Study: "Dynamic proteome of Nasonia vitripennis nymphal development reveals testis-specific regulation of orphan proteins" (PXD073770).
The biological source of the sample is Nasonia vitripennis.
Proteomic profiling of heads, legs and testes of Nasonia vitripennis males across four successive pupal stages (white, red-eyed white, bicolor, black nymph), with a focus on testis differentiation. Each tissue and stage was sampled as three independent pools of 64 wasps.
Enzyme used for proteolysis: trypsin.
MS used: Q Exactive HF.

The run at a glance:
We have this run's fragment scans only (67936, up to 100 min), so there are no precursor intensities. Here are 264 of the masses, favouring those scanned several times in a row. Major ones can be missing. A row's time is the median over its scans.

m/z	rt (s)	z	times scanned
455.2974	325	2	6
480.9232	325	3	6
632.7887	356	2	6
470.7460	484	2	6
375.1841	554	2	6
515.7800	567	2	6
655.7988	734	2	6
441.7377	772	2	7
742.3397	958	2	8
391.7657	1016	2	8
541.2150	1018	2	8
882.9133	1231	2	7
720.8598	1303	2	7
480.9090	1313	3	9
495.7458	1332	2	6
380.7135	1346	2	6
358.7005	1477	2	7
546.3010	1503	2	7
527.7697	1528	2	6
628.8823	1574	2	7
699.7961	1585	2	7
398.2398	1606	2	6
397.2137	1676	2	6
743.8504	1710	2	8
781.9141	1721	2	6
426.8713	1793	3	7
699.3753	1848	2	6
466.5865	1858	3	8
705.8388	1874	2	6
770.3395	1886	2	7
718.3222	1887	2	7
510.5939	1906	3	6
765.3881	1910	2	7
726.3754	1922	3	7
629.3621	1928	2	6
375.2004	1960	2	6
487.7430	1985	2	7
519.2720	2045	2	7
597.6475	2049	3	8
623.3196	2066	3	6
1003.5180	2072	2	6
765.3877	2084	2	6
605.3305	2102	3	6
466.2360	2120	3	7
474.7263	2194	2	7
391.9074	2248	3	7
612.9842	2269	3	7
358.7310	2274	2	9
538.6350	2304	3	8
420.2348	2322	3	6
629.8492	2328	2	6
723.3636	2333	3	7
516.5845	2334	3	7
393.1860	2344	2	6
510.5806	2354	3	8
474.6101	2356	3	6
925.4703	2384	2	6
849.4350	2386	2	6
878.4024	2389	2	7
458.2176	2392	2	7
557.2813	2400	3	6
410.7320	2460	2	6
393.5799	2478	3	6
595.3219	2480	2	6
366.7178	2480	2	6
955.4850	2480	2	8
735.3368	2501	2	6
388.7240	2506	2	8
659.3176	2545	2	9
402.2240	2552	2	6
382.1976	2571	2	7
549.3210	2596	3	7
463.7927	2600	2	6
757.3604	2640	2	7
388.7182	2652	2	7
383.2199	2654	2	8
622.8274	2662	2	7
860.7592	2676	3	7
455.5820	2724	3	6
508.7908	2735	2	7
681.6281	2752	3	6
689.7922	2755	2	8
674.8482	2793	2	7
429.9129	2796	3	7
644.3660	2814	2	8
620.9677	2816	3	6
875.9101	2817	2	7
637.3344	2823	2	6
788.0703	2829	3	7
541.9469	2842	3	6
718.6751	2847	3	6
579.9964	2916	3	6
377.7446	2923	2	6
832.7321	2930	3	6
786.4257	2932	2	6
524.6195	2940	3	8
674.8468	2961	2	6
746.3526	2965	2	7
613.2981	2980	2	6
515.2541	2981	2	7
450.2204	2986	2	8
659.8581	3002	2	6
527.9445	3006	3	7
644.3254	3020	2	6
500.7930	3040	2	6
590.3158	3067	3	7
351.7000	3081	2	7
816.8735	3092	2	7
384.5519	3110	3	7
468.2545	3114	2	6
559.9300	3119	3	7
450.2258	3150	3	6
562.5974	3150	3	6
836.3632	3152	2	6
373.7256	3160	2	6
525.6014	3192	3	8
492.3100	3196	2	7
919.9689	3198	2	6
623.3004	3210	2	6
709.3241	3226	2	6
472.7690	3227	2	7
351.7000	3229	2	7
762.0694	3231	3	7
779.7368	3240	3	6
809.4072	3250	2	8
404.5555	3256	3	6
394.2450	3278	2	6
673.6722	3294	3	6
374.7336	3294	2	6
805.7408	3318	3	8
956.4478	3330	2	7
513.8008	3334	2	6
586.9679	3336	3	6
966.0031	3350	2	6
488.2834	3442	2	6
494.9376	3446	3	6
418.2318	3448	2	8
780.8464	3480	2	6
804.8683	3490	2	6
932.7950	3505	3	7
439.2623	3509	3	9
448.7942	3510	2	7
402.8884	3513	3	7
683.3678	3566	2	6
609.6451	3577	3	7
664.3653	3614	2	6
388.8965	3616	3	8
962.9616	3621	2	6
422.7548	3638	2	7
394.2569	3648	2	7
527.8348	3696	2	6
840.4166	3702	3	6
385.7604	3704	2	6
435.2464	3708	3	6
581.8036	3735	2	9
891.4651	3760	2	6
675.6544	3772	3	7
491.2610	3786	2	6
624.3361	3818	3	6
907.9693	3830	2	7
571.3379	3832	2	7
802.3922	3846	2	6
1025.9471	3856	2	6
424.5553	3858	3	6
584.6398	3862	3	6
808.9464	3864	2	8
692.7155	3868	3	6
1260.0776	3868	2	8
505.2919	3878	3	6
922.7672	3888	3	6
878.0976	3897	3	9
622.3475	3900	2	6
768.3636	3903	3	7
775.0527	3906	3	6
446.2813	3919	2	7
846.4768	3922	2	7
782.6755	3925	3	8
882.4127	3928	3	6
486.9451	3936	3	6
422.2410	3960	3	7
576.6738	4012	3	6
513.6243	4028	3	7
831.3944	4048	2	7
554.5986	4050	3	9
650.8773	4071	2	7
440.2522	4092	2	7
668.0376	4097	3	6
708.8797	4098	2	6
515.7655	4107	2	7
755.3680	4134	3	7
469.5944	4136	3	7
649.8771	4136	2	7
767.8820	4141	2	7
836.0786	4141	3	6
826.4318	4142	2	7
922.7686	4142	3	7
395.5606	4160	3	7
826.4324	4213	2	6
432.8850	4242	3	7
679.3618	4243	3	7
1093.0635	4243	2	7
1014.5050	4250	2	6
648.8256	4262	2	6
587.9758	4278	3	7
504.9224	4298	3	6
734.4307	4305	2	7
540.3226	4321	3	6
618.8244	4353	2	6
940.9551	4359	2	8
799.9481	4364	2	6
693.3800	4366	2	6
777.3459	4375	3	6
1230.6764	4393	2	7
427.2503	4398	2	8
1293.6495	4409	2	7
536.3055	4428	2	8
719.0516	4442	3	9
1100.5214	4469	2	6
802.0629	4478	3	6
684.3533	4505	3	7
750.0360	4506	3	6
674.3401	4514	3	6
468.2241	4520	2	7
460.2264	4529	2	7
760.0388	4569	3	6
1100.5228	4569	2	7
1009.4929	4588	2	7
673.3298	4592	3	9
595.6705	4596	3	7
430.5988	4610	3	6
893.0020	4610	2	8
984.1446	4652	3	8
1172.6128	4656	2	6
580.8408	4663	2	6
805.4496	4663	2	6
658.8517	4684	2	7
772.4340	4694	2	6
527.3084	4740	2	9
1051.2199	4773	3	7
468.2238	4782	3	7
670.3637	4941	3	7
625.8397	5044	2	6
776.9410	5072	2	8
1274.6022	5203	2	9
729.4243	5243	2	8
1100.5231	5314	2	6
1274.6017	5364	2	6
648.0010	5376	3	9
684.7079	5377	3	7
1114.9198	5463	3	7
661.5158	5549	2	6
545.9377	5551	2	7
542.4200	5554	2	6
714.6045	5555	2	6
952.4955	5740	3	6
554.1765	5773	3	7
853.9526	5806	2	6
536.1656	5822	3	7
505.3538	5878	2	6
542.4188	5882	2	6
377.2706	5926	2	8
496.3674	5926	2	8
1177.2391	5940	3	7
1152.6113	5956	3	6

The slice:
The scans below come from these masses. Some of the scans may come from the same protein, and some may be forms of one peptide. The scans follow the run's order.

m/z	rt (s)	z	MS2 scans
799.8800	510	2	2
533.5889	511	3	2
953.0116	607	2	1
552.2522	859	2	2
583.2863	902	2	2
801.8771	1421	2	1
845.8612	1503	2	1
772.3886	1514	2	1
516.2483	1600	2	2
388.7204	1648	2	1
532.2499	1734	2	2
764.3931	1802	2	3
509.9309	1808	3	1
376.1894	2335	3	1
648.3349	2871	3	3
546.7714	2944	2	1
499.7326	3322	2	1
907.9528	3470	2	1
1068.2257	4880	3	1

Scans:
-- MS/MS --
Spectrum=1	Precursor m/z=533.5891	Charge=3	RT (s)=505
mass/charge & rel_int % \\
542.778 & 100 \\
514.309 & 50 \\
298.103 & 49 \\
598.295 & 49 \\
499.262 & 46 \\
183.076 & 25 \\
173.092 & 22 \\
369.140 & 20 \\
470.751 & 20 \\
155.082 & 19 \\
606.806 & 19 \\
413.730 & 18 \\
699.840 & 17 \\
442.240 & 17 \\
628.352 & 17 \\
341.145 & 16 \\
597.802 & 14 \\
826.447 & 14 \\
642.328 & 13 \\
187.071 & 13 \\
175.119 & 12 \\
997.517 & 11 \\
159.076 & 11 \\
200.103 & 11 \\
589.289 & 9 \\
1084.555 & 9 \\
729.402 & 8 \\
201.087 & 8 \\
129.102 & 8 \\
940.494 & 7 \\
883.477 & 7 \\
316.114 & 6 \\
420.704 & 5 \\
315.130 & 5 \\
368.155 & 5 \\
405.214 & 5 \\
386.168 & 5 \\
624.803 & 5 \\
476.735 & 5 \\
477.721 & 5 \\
Proposed peptide: EADAQSGGGPTNPNKR, probability 0.99
From: K Homology domain-containing protein (A0A7M7QJJ6)
Fragment ions:
int GP 155.082
int AD-28 159.076
a2 173.092
y1 175.119
b2-18 183.076
int AD 187.071
int AQ 200.103
b2 201.087
b3-18 298.103
int DAQ 315.130
b3 316.114
b4-18 369.140
int ADAQ 386.168
y7-17^2 405.214
y7^2 413.730
y8^2 442.240
y9^2 470.751
y10^2 499.262
y4 514.309
y11^2 542.778
y12-18^2 597.802
y12-17^2 598.295
y12^2 606.806
y5 628.352
y13^2 642.328
y14^2 699.840
y6 729.402
y7 826.447
y8 883.477
y9 940.494
y10 997.517
y11 1084.555

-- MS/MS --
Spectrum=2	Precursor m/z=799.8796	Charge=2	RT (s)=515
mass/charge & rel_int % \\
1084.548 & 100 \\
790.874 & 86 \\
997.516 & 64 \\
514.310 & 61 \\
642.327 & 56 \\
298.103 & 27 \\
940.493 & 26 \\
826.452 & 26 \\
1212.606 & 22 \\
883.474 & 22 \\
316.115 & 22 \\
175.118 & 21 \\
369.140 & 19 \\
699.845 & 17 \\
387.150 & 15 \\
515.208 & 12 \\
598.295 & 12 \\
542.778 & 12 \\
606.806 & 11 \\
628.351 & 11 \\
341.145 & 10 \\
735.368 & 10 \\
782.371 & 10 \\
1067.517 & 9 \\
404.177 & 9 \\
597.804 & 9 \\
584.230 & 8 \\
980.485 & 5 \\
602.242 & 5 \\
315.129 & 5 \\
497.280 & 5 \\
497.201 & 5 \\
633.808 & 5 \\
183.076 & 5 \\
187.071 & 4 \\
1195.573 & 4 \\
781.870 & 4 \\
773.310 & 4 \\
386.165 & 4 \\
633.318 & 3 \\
The same neutral mass as scan 1, in a different charge state and at about the same time. The peaks in common include that scan's y8, y9, y10, y11, y11^2, y12^2, y13^2 and y14^2.
Proposed peptide: EADAQSGGGPTNPNKR, probability 0.99
From: K Homology domain-containing protein (A0A7M7QJJ6)
Fragment ions:
y1 175.118
b2-18 183.076
int AD 187.071
b3-18 298.103
int DAQ 315.129
b3 316.115
b4-18 369.140
int ADAQ 386.165
b4 387.150
b5-18 497.201
y4-17 497.280
y4 514.310
b5 515.208
y11^2 542.778
b6-18 584.230
y12-18^2 597.804
y12-17^2 598.295
b6 602.242
y12^2 606.806
y5 628.351
y13-18^2 633.318
y13-17^2 633.808
y13^2 642.327
y14^2 699.845
b9 773.310
precursor-18^2 790.874
y7 826.452
y8 883.474
y9 940.493
y10-17 980.485
y10 997.516
y11-17 1067.517
y11 1084.548
y12-17 1195.573
y12 1212.606

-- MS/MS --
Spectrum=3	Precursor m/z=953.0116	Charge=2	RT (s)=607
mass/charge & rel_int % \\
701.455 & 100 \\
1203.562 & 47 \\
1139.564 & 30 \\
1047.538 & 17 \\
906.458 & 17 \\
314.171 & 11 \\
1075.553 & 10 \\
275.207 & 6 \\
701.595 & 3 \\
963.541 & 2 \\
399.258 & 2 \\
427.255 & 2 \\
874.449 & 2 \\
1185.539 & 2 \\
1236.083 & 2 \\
Proposed peptide: no confident match

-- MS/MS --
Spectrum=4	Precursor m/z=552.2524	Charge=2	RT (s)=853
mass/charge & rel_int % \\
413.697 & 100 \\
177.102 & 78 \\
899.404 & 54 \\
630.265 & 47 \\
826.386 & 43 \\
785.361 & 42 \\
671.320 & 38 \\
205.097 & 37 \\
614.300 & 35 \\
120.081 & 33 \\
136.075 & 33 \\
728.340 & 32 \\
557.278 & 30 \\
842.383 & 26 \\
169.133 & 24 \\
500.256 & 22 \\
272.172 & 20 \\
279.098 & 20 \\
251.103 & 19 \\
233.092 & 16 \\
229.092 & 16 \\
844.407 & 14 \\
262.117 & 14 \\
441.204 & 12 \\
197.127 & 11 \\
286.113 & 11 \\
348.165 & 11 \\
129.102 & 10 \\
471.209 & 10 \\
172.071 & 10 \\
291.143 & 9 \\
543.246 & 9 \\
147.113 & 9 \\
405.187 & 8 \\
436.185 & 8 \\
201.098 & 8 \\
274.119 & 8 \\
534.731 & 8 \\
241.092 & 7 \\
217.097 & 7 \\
Proposed peptide: GFGGGGGGGGGNPR, probability 0.99
From: K Homology domain-containing protein (A0A7M7QJJ6)
Fragment ions:
immonium F 120.081
int GN 172.071
a2 177.102
b2 205.097
int GGN 229.092
b3 262.117
y2 272.172
int GGGN 286.113
y5 500.256
precursor-18^2 543.246
y6 557.278
y7 614.300
y8 671.320
y9 728.340
y10 785.361
y11 842.383
y12 899.404

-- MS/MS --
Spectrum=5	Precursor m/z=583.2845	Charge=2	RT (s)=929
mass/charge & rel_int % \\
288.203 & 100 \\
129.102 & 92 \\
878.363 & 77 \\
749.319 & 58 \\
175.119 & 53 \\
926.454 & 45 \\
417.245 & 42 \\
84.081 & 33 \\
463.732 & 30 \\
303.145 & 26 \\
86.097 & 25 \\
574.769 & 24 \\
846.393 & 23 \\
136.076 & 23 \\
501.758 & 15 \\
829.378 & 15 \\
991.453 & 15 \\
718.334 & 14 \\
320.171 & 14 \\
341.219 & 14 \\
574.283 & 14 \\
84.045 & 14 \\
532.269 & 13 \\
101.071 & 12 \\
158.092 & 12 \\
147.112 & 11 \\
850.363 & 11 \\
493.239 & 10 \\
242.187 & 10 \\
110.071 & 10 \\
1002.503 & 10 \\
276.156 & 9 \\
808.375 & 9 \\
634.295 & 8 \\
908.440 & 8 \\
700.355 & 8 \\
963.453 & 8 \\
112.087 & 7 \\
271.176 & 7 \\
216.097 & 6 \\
Proposed peptide: YRQGEDELR, probability 0.99
From: K Homology domain-containing protein (A0A7M7QJJ6)
Fragment ions:
immonium E-18 84.045
immonium L/I 86.097
immonium Q 101.071
immonium R-17 112.087
immonium Y 136.076
y1-17 158.092
y1 175.119
y2-17 271.176
y2 288.203
b2-17 303.145
b2 320.171
y3 417.245
y8-17^2 493.239
y8^2 501.758
y4 532.269
precursor-18^2 574.283
precursor-17^2 574.769
b5 634.295
y6 718.334
b6 749.319
y7-17 829.378
y7 846.393
a7 850.363
b7 878.363
a8 963.453
b8 991.453
y8 1002.503

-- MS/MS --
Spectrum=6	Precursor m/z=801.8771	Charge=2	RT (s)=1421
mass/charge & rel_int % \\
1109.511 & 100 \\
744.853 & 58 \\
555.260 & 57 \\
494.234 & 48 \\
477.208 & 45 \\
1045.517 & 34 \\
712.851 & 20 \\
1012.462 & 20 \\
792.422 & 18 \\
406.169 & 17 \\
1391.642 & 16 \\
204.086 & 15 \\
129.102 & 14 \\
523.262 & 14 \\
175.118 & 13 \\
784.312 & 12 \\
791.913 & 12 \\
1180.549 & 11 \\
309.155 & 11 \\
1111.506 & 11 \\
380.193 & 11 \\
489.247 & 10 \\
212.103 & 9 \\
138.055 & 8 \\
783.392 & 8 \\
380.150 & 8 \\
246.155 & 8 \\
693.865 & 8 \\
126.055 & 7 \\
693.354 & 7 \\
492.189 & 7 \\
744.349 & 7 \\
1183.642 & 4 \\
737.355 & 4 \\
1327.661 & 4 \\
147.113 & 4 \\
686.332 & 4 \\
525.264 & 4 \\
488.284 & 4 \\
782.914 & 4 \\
Proposed peptide: GGPPNAPPGGGPGGPM[Oxidation]NR, probability 0.90
From: K Homology domain-containing protein (A0A7M7QJJ6)
Fragment ions:
y1 175.118
b3 212.103
b4 309.155
int PPNA 380.193
b5-17 406.169
b6-17 477.208
b6 494.234
y12-64^2 523.262
y12^2 555.260
y16-64^2 712.851
y7 744.349
y16^2 744.853
y11 1012.462
y12-64 1045.517
y12 1109.511
y13 1180.549
y15 1391.642

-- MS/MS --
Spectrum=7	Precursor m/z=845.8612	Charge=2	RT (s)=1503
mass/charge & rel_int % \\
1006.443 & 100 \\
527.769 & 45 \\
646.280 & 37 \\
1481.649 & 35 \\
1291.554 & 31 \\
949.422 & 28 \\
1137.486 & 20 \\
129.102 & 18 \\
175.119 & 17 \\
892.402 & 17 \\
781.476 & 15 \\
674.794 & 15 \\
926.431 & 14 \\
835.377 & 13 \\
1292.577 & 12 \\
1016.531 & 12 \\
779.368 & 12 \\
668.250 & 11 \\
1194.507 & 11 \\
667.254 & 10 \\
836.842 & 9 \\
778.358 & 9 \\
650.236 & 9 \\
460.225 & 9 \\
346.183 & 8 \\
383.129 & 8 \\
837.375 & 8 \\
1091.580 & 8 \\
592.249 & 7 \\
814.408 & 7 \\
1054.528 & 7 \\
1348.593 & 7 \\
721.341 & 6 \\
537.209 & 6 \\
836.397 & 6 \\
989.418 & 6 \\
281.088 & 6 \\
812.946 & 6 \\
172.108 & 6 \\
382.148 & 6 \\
Proposed peptide: GGNGGGPGMGGGGGGGFNGNR, probability 0.99
From: K Homology domain-containing protein (A0A7M7QJJ6)
Fragment ions:
y1 175.119
y3 346.183
b6-18 382.148
b6-17 383.129
y4 460.225
b8-17 537.209
y15^2 646.280
b9-18 667.254
b9-17 668.250
y16^2 674.794
y7 721.341
y8 778.358
y9 835.377
y10 892.402
y11 949.422
y12-17 989.418
y12 1006.443
y13 1137.486
y14 1194.507
y15 1291.554

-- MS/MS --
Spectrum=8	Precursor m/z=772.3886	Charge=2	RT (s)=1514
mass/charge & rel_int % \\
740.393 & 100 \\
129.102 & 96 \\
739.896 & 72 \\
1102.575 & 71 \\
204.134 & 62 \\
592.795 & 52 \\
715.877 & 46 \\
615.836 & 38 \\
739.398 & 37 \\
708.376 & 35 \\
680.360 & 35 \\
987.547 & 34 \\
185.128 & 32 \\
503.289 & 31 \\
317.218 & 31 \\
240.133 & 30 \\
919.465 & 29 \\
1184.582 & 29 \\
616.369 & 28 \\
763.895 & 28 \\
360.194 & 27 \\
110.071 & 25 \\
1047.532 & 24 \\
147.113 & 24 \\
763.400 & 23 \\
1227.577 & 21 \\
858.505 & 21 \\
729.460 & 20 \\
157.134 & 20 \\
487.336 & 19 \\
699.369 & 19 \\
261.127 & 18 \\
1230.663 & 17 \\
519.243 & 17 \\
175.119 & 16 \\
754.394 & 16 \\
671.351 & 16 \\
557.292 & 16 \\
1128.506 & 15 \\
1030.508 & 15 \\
Proposed peptide: M[Oxidation]LVHQSQAGC[Carbamidomethyl]VIGK, probability 0.99
From: K Homology domain-containing protein (A0A7M7QJJ6)
Fragment ions:
immonium H 110.071
y1-18 129.102
y1 147.113
y2 204.134
b2 261.127
y3 317.218
b3 360.194
y11^2 592.795
precursor-64^2 740.393
y9 919.465
y10 1047.532
y11 1184.582

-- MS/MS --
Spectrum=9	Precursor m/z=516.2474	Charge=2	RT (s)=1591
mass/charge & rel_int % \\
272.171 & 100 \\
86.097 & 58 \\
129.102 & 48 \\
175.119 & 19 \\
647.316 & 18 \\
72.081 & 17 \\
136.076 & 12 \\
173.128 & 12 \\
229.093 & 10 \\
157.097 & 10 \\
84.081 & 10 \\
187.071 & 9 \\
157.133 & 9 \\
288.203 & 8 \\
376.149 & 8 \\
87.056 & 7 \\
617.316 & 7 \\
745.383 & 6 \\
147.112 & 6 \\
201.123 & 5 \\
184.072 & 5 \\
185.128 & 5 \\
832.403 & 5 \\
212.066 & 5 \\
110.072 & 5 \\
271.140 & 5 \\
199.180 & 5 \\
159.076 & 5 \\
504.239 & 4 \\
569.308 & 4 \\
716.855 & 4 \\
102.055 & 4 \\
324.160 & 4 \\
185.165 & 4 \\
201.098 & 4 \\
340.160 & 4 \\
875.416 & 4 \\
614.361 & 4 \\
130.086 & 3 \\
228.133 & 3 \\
Proposed peptide: GVNNPYDPR, probability 0.99
From: K Homology domain-containing protein (A0A7M7QJJ6)
Fragment ions:
immonium V 72.081
immonium N 87.056
a2 129.102
immonium Y 136.076
b2 157.097
y1 175.119
int NN-28 201.098
int NN 229.093
b3 271.140
y2 272.171
y5^2 324.160
int PYD 376.149
y5 647.316

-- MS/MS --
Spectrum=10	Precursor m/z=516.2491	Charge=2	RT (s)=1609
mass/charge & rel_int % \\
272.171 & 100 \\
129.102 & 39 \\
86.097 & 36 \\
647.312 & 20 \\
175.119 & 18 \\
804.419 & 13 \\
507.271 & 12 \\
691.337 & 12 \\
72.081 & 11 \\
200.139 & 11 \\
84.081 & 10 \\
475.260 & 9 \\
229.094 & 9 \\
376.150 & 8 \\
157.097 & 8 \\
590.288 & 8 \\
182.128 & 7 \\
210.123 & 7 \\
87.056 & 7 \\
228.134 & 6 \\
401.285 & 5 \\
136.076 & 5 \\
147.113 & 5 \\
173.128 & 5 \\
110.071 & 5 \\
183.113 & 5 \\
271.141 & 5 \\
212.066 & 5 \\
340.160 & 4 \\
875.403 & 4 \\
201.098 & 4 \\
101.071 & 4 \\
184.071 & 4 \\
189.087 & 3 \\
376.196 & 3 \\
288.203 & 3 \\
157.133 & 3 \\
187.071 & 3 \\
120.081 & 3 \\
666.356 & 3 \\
Same precursor as scan 9 and at about the same time. Shared peaks include scan 9's b2, b3, y1, y2 and y5.
Proposed peptide: GVNNPYDPR, probability 0.99
From: K Homology domain-containing protein (A0A7M7QJJ6)
Fragment ions:
immonium V 72.081
immonium N 87.056
a2 129.102
immonium Y 136.076
b2 157.097
y1 175.119
int NN-28 201.098
int NN 229.094
b3 271.141
y2 272.171
int PYD 376.150
y5 647.312
y7 875.403

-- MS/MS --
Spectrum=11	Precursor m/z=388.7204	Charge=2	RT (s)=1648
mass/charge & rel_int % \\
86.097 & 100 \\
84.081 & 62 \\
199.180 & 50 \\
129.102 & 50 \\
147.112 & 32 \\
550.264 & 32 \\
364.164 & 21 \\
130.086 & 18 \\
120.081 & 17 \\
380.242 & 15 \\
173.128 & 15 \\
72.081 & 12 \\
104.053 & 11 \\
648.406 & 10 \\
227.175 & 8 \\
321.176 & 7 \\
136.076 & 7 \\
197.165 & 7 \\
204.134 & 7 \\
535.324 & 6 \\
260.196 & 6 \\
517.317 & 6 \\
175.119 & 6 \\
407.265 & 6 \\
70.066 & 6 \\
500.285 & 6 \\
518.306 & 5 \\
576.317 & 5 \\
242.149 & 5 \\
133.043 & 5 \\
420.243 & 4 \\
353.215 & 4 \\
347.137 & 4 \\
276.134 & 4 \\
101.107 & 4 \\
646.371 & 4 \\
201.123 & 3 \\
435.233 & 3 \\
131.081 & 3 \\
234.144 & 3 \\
Proposed peptide: LISVC[Carbamidomethyl]GK, probability 0.98
From: K Homology domain-containing protein (A0A7M7QJJ6)
Fragment ions:
immonium V 72.081
immonium K-17 84.081
immonium L/I 86.097
immonium K 101.107
y1-18 129.102
y1-17 130.086
immonium C(cam) 133.043
y1 147.112
int IS-28 173.128
a2 199.180
int IS 201.123
y2 204.134
b2 227.175
y3-17 347.137
y3 364.164
y5 550.264

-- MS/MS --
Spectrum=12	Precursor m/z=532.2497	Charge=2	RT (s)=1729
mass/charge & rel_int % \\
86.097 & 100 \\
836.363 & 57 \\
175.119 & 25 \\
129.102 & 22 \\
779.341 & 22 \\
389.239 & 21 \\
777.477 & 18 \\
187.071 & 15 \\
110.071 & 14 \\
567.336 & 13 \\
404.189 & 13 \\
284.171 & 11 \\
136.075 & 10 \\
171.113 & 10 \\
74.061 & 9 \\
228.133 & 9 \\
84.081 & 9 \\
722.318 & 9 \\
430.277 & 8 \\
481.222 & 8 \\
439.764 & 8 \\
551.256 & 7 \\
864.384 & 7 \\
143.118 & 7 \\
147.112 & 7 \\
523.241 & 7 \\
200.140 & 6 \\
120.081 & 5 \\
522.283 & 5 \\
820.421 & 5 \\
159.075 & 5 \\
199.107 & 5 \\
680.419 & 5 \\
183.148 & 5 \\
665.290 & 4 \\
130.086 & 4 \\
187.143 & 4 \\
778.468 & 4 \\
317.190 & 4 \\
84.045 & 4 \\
Proposed peptide: GGIGGGNFGGDR, probability 0.99
From: K Homology domain-containing protein (A0A7M7QJJ6)
Fragment ions:
immonium L/I 86.097
immonium F 120.081
int GI-28 143.118
int GI 171.113
y1 175.119
a3 200.140
b3 228.133
y4 404.189
precursor-18^2 523.241
y5 551.256
y7 722.318
y8 779.341
y9 836.363
Another precursor seems to contribute: GETPLHLAAR, charge 2, m/z 532.80; its peaks: b2 187.071, y3 317.190, y4 430.277, y5 567.336, y6 680.419

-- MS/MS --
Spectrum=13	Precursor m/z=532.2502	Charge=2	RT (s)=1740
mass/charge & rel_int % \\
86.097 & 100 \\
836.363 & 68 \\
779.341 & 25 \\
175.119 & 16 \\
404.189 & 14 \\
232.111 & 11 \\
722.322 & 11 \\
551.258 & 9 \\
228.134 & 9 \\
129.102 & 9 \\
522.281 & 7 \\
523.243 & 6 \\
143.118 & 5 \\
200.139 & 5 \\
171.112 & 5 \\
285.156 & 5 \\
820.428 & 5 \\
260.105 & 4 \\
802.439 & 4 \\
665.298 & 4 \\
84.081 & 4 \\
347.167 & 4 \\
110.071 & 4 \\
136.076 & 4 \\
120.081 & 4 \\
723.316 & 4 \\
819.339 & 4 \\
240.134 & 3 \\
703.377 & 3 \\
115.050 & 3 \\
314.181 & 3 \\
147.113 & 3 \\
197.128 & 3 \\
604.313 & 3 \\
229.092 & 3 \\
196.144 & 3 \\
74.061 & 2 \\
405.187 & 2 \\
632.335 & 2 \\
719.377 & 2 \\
The same precursor as scan 12 and at about the same time. Recurring here: that scan's b3, y1, y4, y5, y7, y8 and y9.
Proposed peptide: GGIGGGNFGGDR, probability 0.99
From: K Homology domain-containing protein (A0A7M7QJJ6)
Fragment ions:
immonium L/I 86.097
b2 115.050
immonium F 120.081
int GI-28 143.118
int GI 171.112
y1 175.119
a3 200.139
b3 228.134
int GGN 229.092
b4 285.156
y3 347.167
y4 404.189
precursor-18^2 523.243
y5 551.258
y6 665.298
y7 722.322
y8 779.341
y9-17 819.339
y9 836.363

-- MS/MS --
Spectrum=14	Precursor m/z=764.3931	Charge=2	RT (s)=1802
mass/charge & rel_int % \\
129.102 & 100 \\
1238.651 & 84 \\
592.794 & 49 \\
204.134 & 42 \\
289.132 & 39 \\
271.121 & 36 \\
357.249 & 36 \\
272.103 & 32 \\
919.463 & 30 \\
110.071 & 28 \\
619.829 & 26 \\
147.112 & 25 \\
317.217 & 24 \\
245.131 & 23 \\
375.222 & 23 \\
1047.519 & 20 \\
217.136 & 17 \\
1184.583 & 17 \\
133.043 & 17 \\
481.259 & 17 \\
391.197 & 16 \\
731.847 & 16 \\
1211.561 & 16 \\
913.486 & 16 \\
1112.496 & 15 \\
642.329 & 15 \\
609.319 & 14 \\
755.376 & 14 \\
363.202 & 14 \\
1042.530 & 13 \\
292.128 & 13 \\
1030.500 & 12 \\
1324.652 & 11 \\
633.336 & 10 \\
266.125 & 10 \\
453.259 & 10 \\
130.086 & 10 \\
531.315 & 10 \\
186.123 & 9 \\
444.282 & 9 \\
Relative to scan 8, the neutral mass is about 15.99 Da lighter. Recurring here: scan 8's y1, y2, y3, y9, y10, y11 and y11^2. Moved by the same mass: scan 8's b2 to 245.131.
Proposed peptide: MLVHQSQAGC[Carbamidomethyl]VIGK, probability 0.99
From: K Homology domain-containing protein (A0A7M7QJJ6)
Fragment ions:
immonium H 110.071
y1-18 129.102
y1-17 130.086
immonium C(cam) 133.043
y1 147.112
y2-18 186.123
y2 204.134
a2 217.136
b2 245.131
int HQ 266.125
y3 317.217
b4 481.259
y11^2 592.794
b5 609.319
y6 633.336
y12^2 642.329
y9 919.463
y10-17 1030.500
y10 1047.519
b10 1112.496
y11 1184.583
b11 1211.561
b12 1324.652

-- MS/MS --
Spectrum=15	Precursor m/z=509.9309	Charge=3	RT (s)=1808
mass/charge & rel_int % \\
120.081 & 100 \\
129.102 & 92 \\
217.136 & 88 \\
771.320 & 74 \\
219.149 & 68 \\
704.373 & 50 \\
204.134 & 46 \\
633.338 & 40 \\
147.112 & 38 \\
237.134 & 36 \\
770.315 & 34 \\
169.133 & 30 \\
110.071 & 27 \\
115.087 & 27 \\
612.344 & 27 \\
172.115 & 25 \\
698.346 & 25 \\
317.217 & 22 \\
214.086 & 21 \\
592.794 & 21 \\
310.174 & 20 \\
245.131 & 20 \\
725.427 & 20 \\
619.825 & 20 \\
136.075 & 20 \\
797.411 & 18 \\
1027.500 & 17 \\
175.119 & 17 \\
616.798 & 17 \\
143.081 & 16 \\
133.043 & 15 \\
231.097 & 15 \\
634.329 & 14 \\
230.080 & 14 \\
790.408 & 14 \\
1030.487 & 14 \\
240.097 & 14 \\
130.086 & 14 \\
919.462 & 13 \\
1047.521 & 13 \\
Same neutral mass as scan 14, at another charge and at about the same time. Shared peaks include scan 14's b2, y1, y2, y3, y6, y9, y10 and y11^2.
Proposed peptide: MLVHQSQAGC[Carbamidomethyl]VIGK, probability 0.99
From: K Homology domain-containing protein (A0A7M7QJJ6)
Fragment ions:
immonium H 110.071
y1-18 129.102
y1-17 130.086
immonium C(cam) 133.043
y1 147.112
y2 204.134
a2 217.136
b2 245.131
y3 317.217
y11^2 592.794
y6 633.338
y7 704.373
y9 919.462
y10-17 1030.487
y10 1047.521

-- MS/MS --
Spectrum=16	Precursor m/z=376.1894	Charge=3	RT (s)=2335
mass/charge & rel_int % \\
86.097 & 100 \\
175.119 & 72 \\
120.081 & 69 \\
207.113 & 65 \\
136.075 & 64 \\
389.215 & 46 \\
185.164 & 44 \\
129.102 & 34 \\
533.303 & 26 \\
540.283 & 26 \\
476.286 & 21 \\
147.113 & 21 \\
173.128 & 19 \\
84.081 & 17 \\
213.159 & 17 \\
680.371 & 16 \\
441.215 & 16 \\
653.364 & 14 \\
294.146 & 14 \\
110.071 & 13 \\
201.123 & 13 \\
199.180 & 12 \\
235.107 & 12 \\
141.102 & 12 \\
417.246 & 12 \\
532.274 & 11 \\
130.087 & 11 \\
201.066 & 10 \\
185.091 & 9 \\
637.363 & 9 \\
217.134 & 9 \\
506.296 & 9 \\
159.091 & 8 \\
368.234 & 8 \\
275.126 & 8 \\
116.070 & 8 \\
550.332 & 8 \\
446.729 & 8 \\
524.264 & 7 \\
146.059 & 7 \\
Proposed peptide: SFDPFTERK, probability 0.99
From: Amino acid transporter transmembrane domain-containing protein (A0A7M7R484)
Fragment ions:
immonium K-17 84.081
immonium F 120.081
y1-18 129.102
y1-17 130.087
y1 147.113
a2 207.113
b2 235.107
y6^2 389.215
y7^2 446.729
y4 533.303
y5 680.371

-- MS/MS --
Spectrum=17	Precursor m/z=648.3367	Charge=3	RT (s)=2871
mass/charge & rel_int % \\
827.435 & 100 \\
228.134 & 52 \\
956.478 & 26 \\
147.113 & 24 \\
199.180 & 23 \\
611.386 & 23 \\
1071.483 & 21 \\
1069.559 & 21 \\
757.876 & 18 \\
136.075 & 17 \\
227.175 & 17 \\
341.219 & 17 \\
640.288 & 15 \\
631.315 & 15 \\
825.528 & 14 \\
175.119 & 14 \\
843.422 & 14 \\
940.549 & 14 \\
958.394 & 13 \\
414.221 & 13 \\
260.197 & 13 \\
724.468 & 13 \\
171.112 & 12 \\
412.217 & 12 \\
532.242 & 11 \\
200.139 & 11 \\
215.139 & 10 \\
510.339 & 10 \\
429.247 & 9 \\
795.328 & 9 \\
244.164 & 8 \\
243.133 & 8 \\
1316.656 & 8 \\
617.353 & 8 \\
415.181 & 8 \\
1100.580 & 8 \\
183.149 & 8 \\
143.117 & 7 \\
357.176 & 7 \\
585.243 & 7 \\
Proposed peptide: KVSNPTTDC[Carbamidomethyl]DTLTHLLK, probability 0.99
From: Amino acid transporter transmembrane domain-containing protein (A0A7M7R484)
Fragment ions:
y1 147.113
y2 260.197
b4-17 412.217
int PTTD 415.181
b4 429.247
y4 510.339
y5 611.386
y6 724.468
y13^2 757.876
y7 825.528
b8 843.422
y8 940.549
y9 1100.580
y11 1316.656

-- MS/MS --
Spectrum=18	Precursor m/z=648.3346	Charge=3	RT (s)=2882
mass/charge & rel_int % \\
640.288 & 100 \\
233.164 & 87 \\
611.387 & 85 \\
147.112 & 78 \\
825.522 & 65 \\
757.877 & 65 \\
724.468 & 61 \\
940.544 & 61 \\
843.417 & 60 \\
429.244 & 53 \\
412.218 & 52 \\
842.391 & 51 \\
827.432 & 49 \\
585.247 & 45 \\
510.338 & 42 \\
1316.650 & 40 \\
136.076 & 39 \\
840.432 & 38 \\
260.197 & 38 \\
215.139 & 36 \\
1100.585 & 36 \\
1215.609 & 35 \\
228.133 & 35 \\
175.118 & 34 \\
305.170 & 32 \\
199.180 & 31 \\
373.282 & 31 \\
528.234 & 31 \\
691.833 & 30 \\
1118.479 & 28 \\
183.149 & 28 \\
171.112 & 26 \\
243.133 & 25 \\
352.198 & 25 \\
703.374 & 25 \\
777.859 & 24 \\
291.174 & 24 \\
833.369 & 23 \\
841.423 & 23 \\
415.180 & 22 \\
Same precursor as scan 17 and at about the same time. The peaks in common include that scan's y4, y5, y6, y7, y8, y9, y11 and y13^2.
Proposed peptide: KVSNPTTDC[Carbamidomethyl]DTLTHLLK, probability 0.99
From: Amino acid transporter transmembrane domain-containing protein (A0A7M7R484)
Fragment ions:
y1 147.112
int TL 215.139
y2 260.197
b6-18^2 305.170
int LTH 352.198
y3 373.282
b4-17 412.218
int PTTD 415.180
b4 429.244
y4 510.338
y5 611.387
y6 724.468
y13^2 757.877
y7 825.522
b15^2 842.391
b8 843.417
y8 940.544
y9 1100.585
b10 1118.479
y10 1215.609
y11 1316.650

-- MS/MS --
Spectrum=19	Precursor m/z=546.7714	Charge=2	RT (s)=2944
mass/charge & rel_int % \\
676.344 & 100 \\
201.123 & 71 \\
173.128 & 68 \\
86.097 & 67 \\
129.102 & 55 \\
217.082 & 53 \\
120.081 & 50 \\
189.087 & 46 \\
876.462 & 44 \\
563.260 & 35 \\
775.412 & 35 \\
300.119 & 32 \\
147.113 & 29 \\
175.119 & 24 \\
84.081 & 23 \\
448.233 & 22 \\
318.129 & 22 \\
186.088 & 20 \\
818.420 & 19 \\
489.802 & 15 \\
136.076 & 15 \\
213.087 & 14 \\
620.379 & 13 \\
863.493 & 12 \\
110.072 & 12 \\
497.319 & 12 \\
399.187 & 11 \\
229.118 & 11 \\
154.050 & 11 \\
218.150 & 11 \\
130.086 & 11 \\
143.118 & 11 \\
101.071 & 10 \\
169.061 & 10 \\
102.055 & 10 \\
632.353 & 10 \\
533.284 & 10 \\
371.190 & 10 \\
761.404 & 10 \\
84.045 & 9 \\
Proposed peptide: SETVLDC[Carbamidomethyl]IR, probability 0.99
From: K Homology domain-containing protein (A0A7M7QJJ6)
Fragment ions:
immonium E-18 84.045
immonium L/I 86.097
immonium E 102.055
int TV-28 173.128
y1 175.119
a2 189.087
int TV 201.123
b2 217.082
int LD 229.118
b3-18 300.119
b3 318.129
b4-18 399.187
y3 448.233
y4 563.260
y5 676.344
y6 775.412
y7 876.462

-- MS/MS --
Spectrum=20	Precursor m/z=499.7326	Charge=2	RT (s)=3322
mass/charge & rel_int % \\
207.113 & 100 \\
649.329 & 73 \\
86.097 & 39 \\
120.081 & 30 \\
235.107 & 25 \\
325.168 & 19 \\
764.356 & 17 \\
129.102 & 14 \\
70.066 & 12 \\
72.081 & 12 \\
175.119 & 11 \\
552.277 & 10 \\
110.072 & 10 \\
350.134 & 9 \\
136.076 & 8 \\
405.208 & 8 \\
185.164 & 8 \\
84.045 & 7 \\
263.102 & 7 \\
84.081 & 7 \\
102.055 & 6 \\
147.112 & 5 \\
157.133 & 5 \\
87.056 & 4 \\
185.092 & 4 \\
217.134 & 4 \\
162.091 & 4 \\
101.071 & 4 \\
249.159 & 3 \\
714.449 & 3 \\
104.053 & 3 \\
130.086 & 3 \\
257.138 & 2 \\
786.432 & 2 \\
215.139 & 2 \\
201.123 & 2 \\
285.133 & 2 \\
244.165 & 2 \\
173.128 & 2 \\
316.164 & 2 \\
Relative to scan 16, this peptide measures about 128.10 Da lighter. Recurring here: that scan's b2. Shifted by that mass, divided by the ion's charge: that scan's y4 to 405.208 (y3 here), y5 to 552.277 (y4 here), y6^2 to 325.168 (y5^2 here).
Proposed peptide: SFDPFTER, probability 0.99
From: Amino acid transporter transmembrane domain-containing protein (A0A7M7R484)
Fragment ions:
immonium P 70.066
immonium E-18 84.045
immonium E 102.055
immonium F 120.081
y1 175.119
a2 207.113
b2 235.107
int FD 263.102
y5-18^2 316.164
y5^2 325.168
b3 350.134
y3 405.208
y4 552.277
y5 649.329
y6 764.356

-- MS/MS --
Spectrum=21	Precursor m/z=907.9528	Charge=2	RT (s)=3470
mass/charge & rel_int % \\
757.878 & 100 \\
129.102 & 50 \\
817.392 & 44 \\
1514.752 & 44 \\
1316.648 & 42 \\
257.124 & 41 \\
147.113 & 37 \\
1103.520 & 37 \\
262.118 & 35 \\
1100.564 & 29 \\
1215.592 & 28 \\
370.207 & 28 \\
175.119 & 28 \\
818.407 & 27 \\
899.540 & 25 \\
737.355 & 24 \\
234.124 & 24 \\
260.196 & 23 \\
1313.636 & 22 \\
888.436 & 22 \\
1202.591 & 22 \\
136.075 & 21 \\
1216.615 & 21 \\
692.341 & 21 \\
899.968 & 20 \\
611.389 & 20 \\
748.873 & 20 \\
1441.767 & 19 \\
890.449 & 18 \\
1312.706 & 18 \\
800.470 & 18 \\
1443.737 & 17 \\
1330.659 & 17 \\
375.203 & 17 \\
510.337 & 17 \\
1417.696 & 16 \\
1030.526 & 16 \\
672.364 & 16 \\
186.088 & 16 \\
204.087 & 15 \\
Relative to scan 18, the neutral mass is about 128.09 Da lighter. The peaks in common include scan 18's y1, y2, y4, y5, y9, y10, y11 and y13^2.
Proposed peptide: VSNPTTDC[Carbamidomethyl]DTLTHLLK, probability 0.99
From: Amino acid transporter transmembrane domain-containing protein (A0A7M7R484)
Fragment ions:
y1-18 129.102
y1 147.113
y2 260.196
y4 510.337
y5 611.389
y13-18^2 748.873
y13^2 757.878
y9 1100.564
y10 1215.592
y11 1316.648
y12 1417.696
y13 1514.752
Another precursor seems to contribute: ANALIQVSQAPSDIEEK, charge 2, m/z 906.97; its peaks: b2 186.088, b3 257.124, b4 370.207, y7 817.392, y10 1103.520, y11 1202.591, y13 1443.737

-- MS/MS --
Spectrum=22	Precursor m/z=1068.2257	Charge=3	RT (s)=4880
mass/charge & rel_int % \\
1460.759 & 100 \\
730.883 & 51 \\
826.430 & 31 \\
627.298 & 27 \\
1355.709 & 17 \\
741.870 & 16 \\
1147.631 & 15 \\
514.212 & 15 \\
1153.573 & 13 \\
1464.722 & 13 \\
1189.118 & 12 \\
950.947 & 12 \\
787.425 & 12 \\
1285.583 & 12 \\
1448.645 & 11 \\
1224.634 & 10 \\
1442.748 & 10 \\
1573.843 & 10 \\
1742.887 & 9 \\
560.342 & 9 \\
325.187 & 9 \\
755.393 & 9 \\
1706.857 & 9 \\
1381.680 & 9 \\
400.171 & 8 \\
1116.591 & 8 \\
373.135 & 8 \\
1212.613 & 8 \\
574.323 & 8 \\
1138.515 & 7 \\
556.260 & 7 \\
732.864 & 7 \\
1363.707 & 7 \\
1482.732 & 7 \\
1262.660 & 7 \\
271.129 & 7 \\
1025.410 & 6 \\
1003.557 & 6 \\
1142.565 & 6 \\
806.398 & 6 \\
Proposed peptide: [Acetyl]-VEENLKAPTELDTFLPTDGSSLKDGALTAK, probability 0.90
From: Amino acid transporter transmembrane domain-containing protein (A0A7M7R484)
Fragment ions:
b2 271.129
int EEN 373.135
b3 400.171
b4 514.212
int PTELD 556.260
y6 560.342
y12^2 574.323
b5 627.298
y15^2 730.883
b13-18^2 732.864
b13^2 741.870
b6 755.393
y16^2 787.425
b14-18^2 806.398
b7 826.430
y12 1147.631
b10 1153.573
y23^2 1189.118
y24^2 1224.634
y13 1262.660
y14 1363.707
b12 1381.680
y15 1460.759
b13-18 1464.722
b13 1482.732
y16 1573.843
b15 1742.887

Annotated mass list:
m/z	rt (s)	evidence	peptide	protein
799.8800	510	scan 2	EADAQSGGGPTNPNKR	K Homology domain-containing protein (A0A7M7QJJ6)
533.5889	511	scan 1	EADAQSGGGPTNPNKR	K Homology domain-containing protein (A0A7M7QJJ6)
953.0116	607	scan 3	unknown	-
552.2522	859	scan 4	GFGGGGGGGGGNPR	K Homology domain-containing protein (A0A7M7QJJ6)
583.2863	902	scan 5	YRQGEDELR	K Homology domain-containing protein (A0A7M7QJJ6)
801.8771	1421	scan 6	GGPPNAPPGGGPGGPM[Oxidation]NR	K Homology domain-containing protein (A0A7M7QJJ6)
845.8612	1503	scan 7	GGNGGGPGMGGGGGGGFNGNR	K Homology domain-containing protein (A0A7M7QJJ6)
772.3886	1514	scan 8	M[Oxidation]LVHQSQAGC[Carbamidomethyl]VIGK	K Homology domain-containing protein (A0A7M7QJJ6)
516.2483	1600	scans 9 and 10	GVNNPYDPR	K Homology domain-containing protein (A0A7M7QJJ6)
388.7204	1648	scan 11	LISVC[Carbamidomethyl]GK	K Homology domain-containing protein (A0A7M7QJJ6)
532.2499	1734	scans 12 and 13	GGIGGGNFGGDR	K Homology domain-containing protein (A0A7M7QJJ6)
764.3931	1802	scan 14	MLVHQSQAGC[Carbamidomethyl]VIGK	K Homology domain-containing protein (A0A7M7QJJ6)
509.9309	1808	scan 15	MLVHQSQAGC[Carbamidomethyl]VIGK	K Homology domain-containing protein (A0A7M7QJJ6)
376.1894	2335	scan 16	SFDPFTERK	Amino acid transporter transmembrane domain-containing protein (A0A7M7R484)
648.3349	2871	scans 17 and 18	KVSNPTTDC[Carbamidomethyl]DTLTHLLK	Amino acid transporter transmembrane domain-containing protein (A0A7M7R484)
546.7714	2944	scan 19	SETVLDC[Carbamidomethyl]IR	K Homology domain-containing protein (A0A7M7QJJ6)
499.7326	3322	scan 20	SFDPFTER	Amino acid transporter transmembrane domain-containing protein (A0A7M7R484)
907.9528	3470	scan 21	VSNPTTDC[Carbamidomethyl]DTLTHLLK	Amino acid transporter transmembrane domain-containing protein (A0A7M7R484)
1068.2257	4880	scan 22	[Acetyl]-VEENLKAPTELDTFLPTDGSSLKDGALTAK	Amino acid transporter transmembrane domain-containing protein (A0A7M7R484)

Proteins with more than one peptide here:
- Scans 1, 2, 4, 5, 6, 7, 8, 9, 10, 11, 12, 13, 14, 15 and 19: 10 peptides of K Homology domain-containing protein (A0A7M7QJJ6). These scans cover residues 4-28, 107-120, 152-167, 180-188, 232-249 and 306-352 of its 524 residues.
- Scans 16, 17, 18, 20, 21 and 22: 5 peptides of Amino acid transporter transmembrane domain-containing protein (A0A7M7R484). These scans cover residues 2-31 and 51-75 of its 515 residues.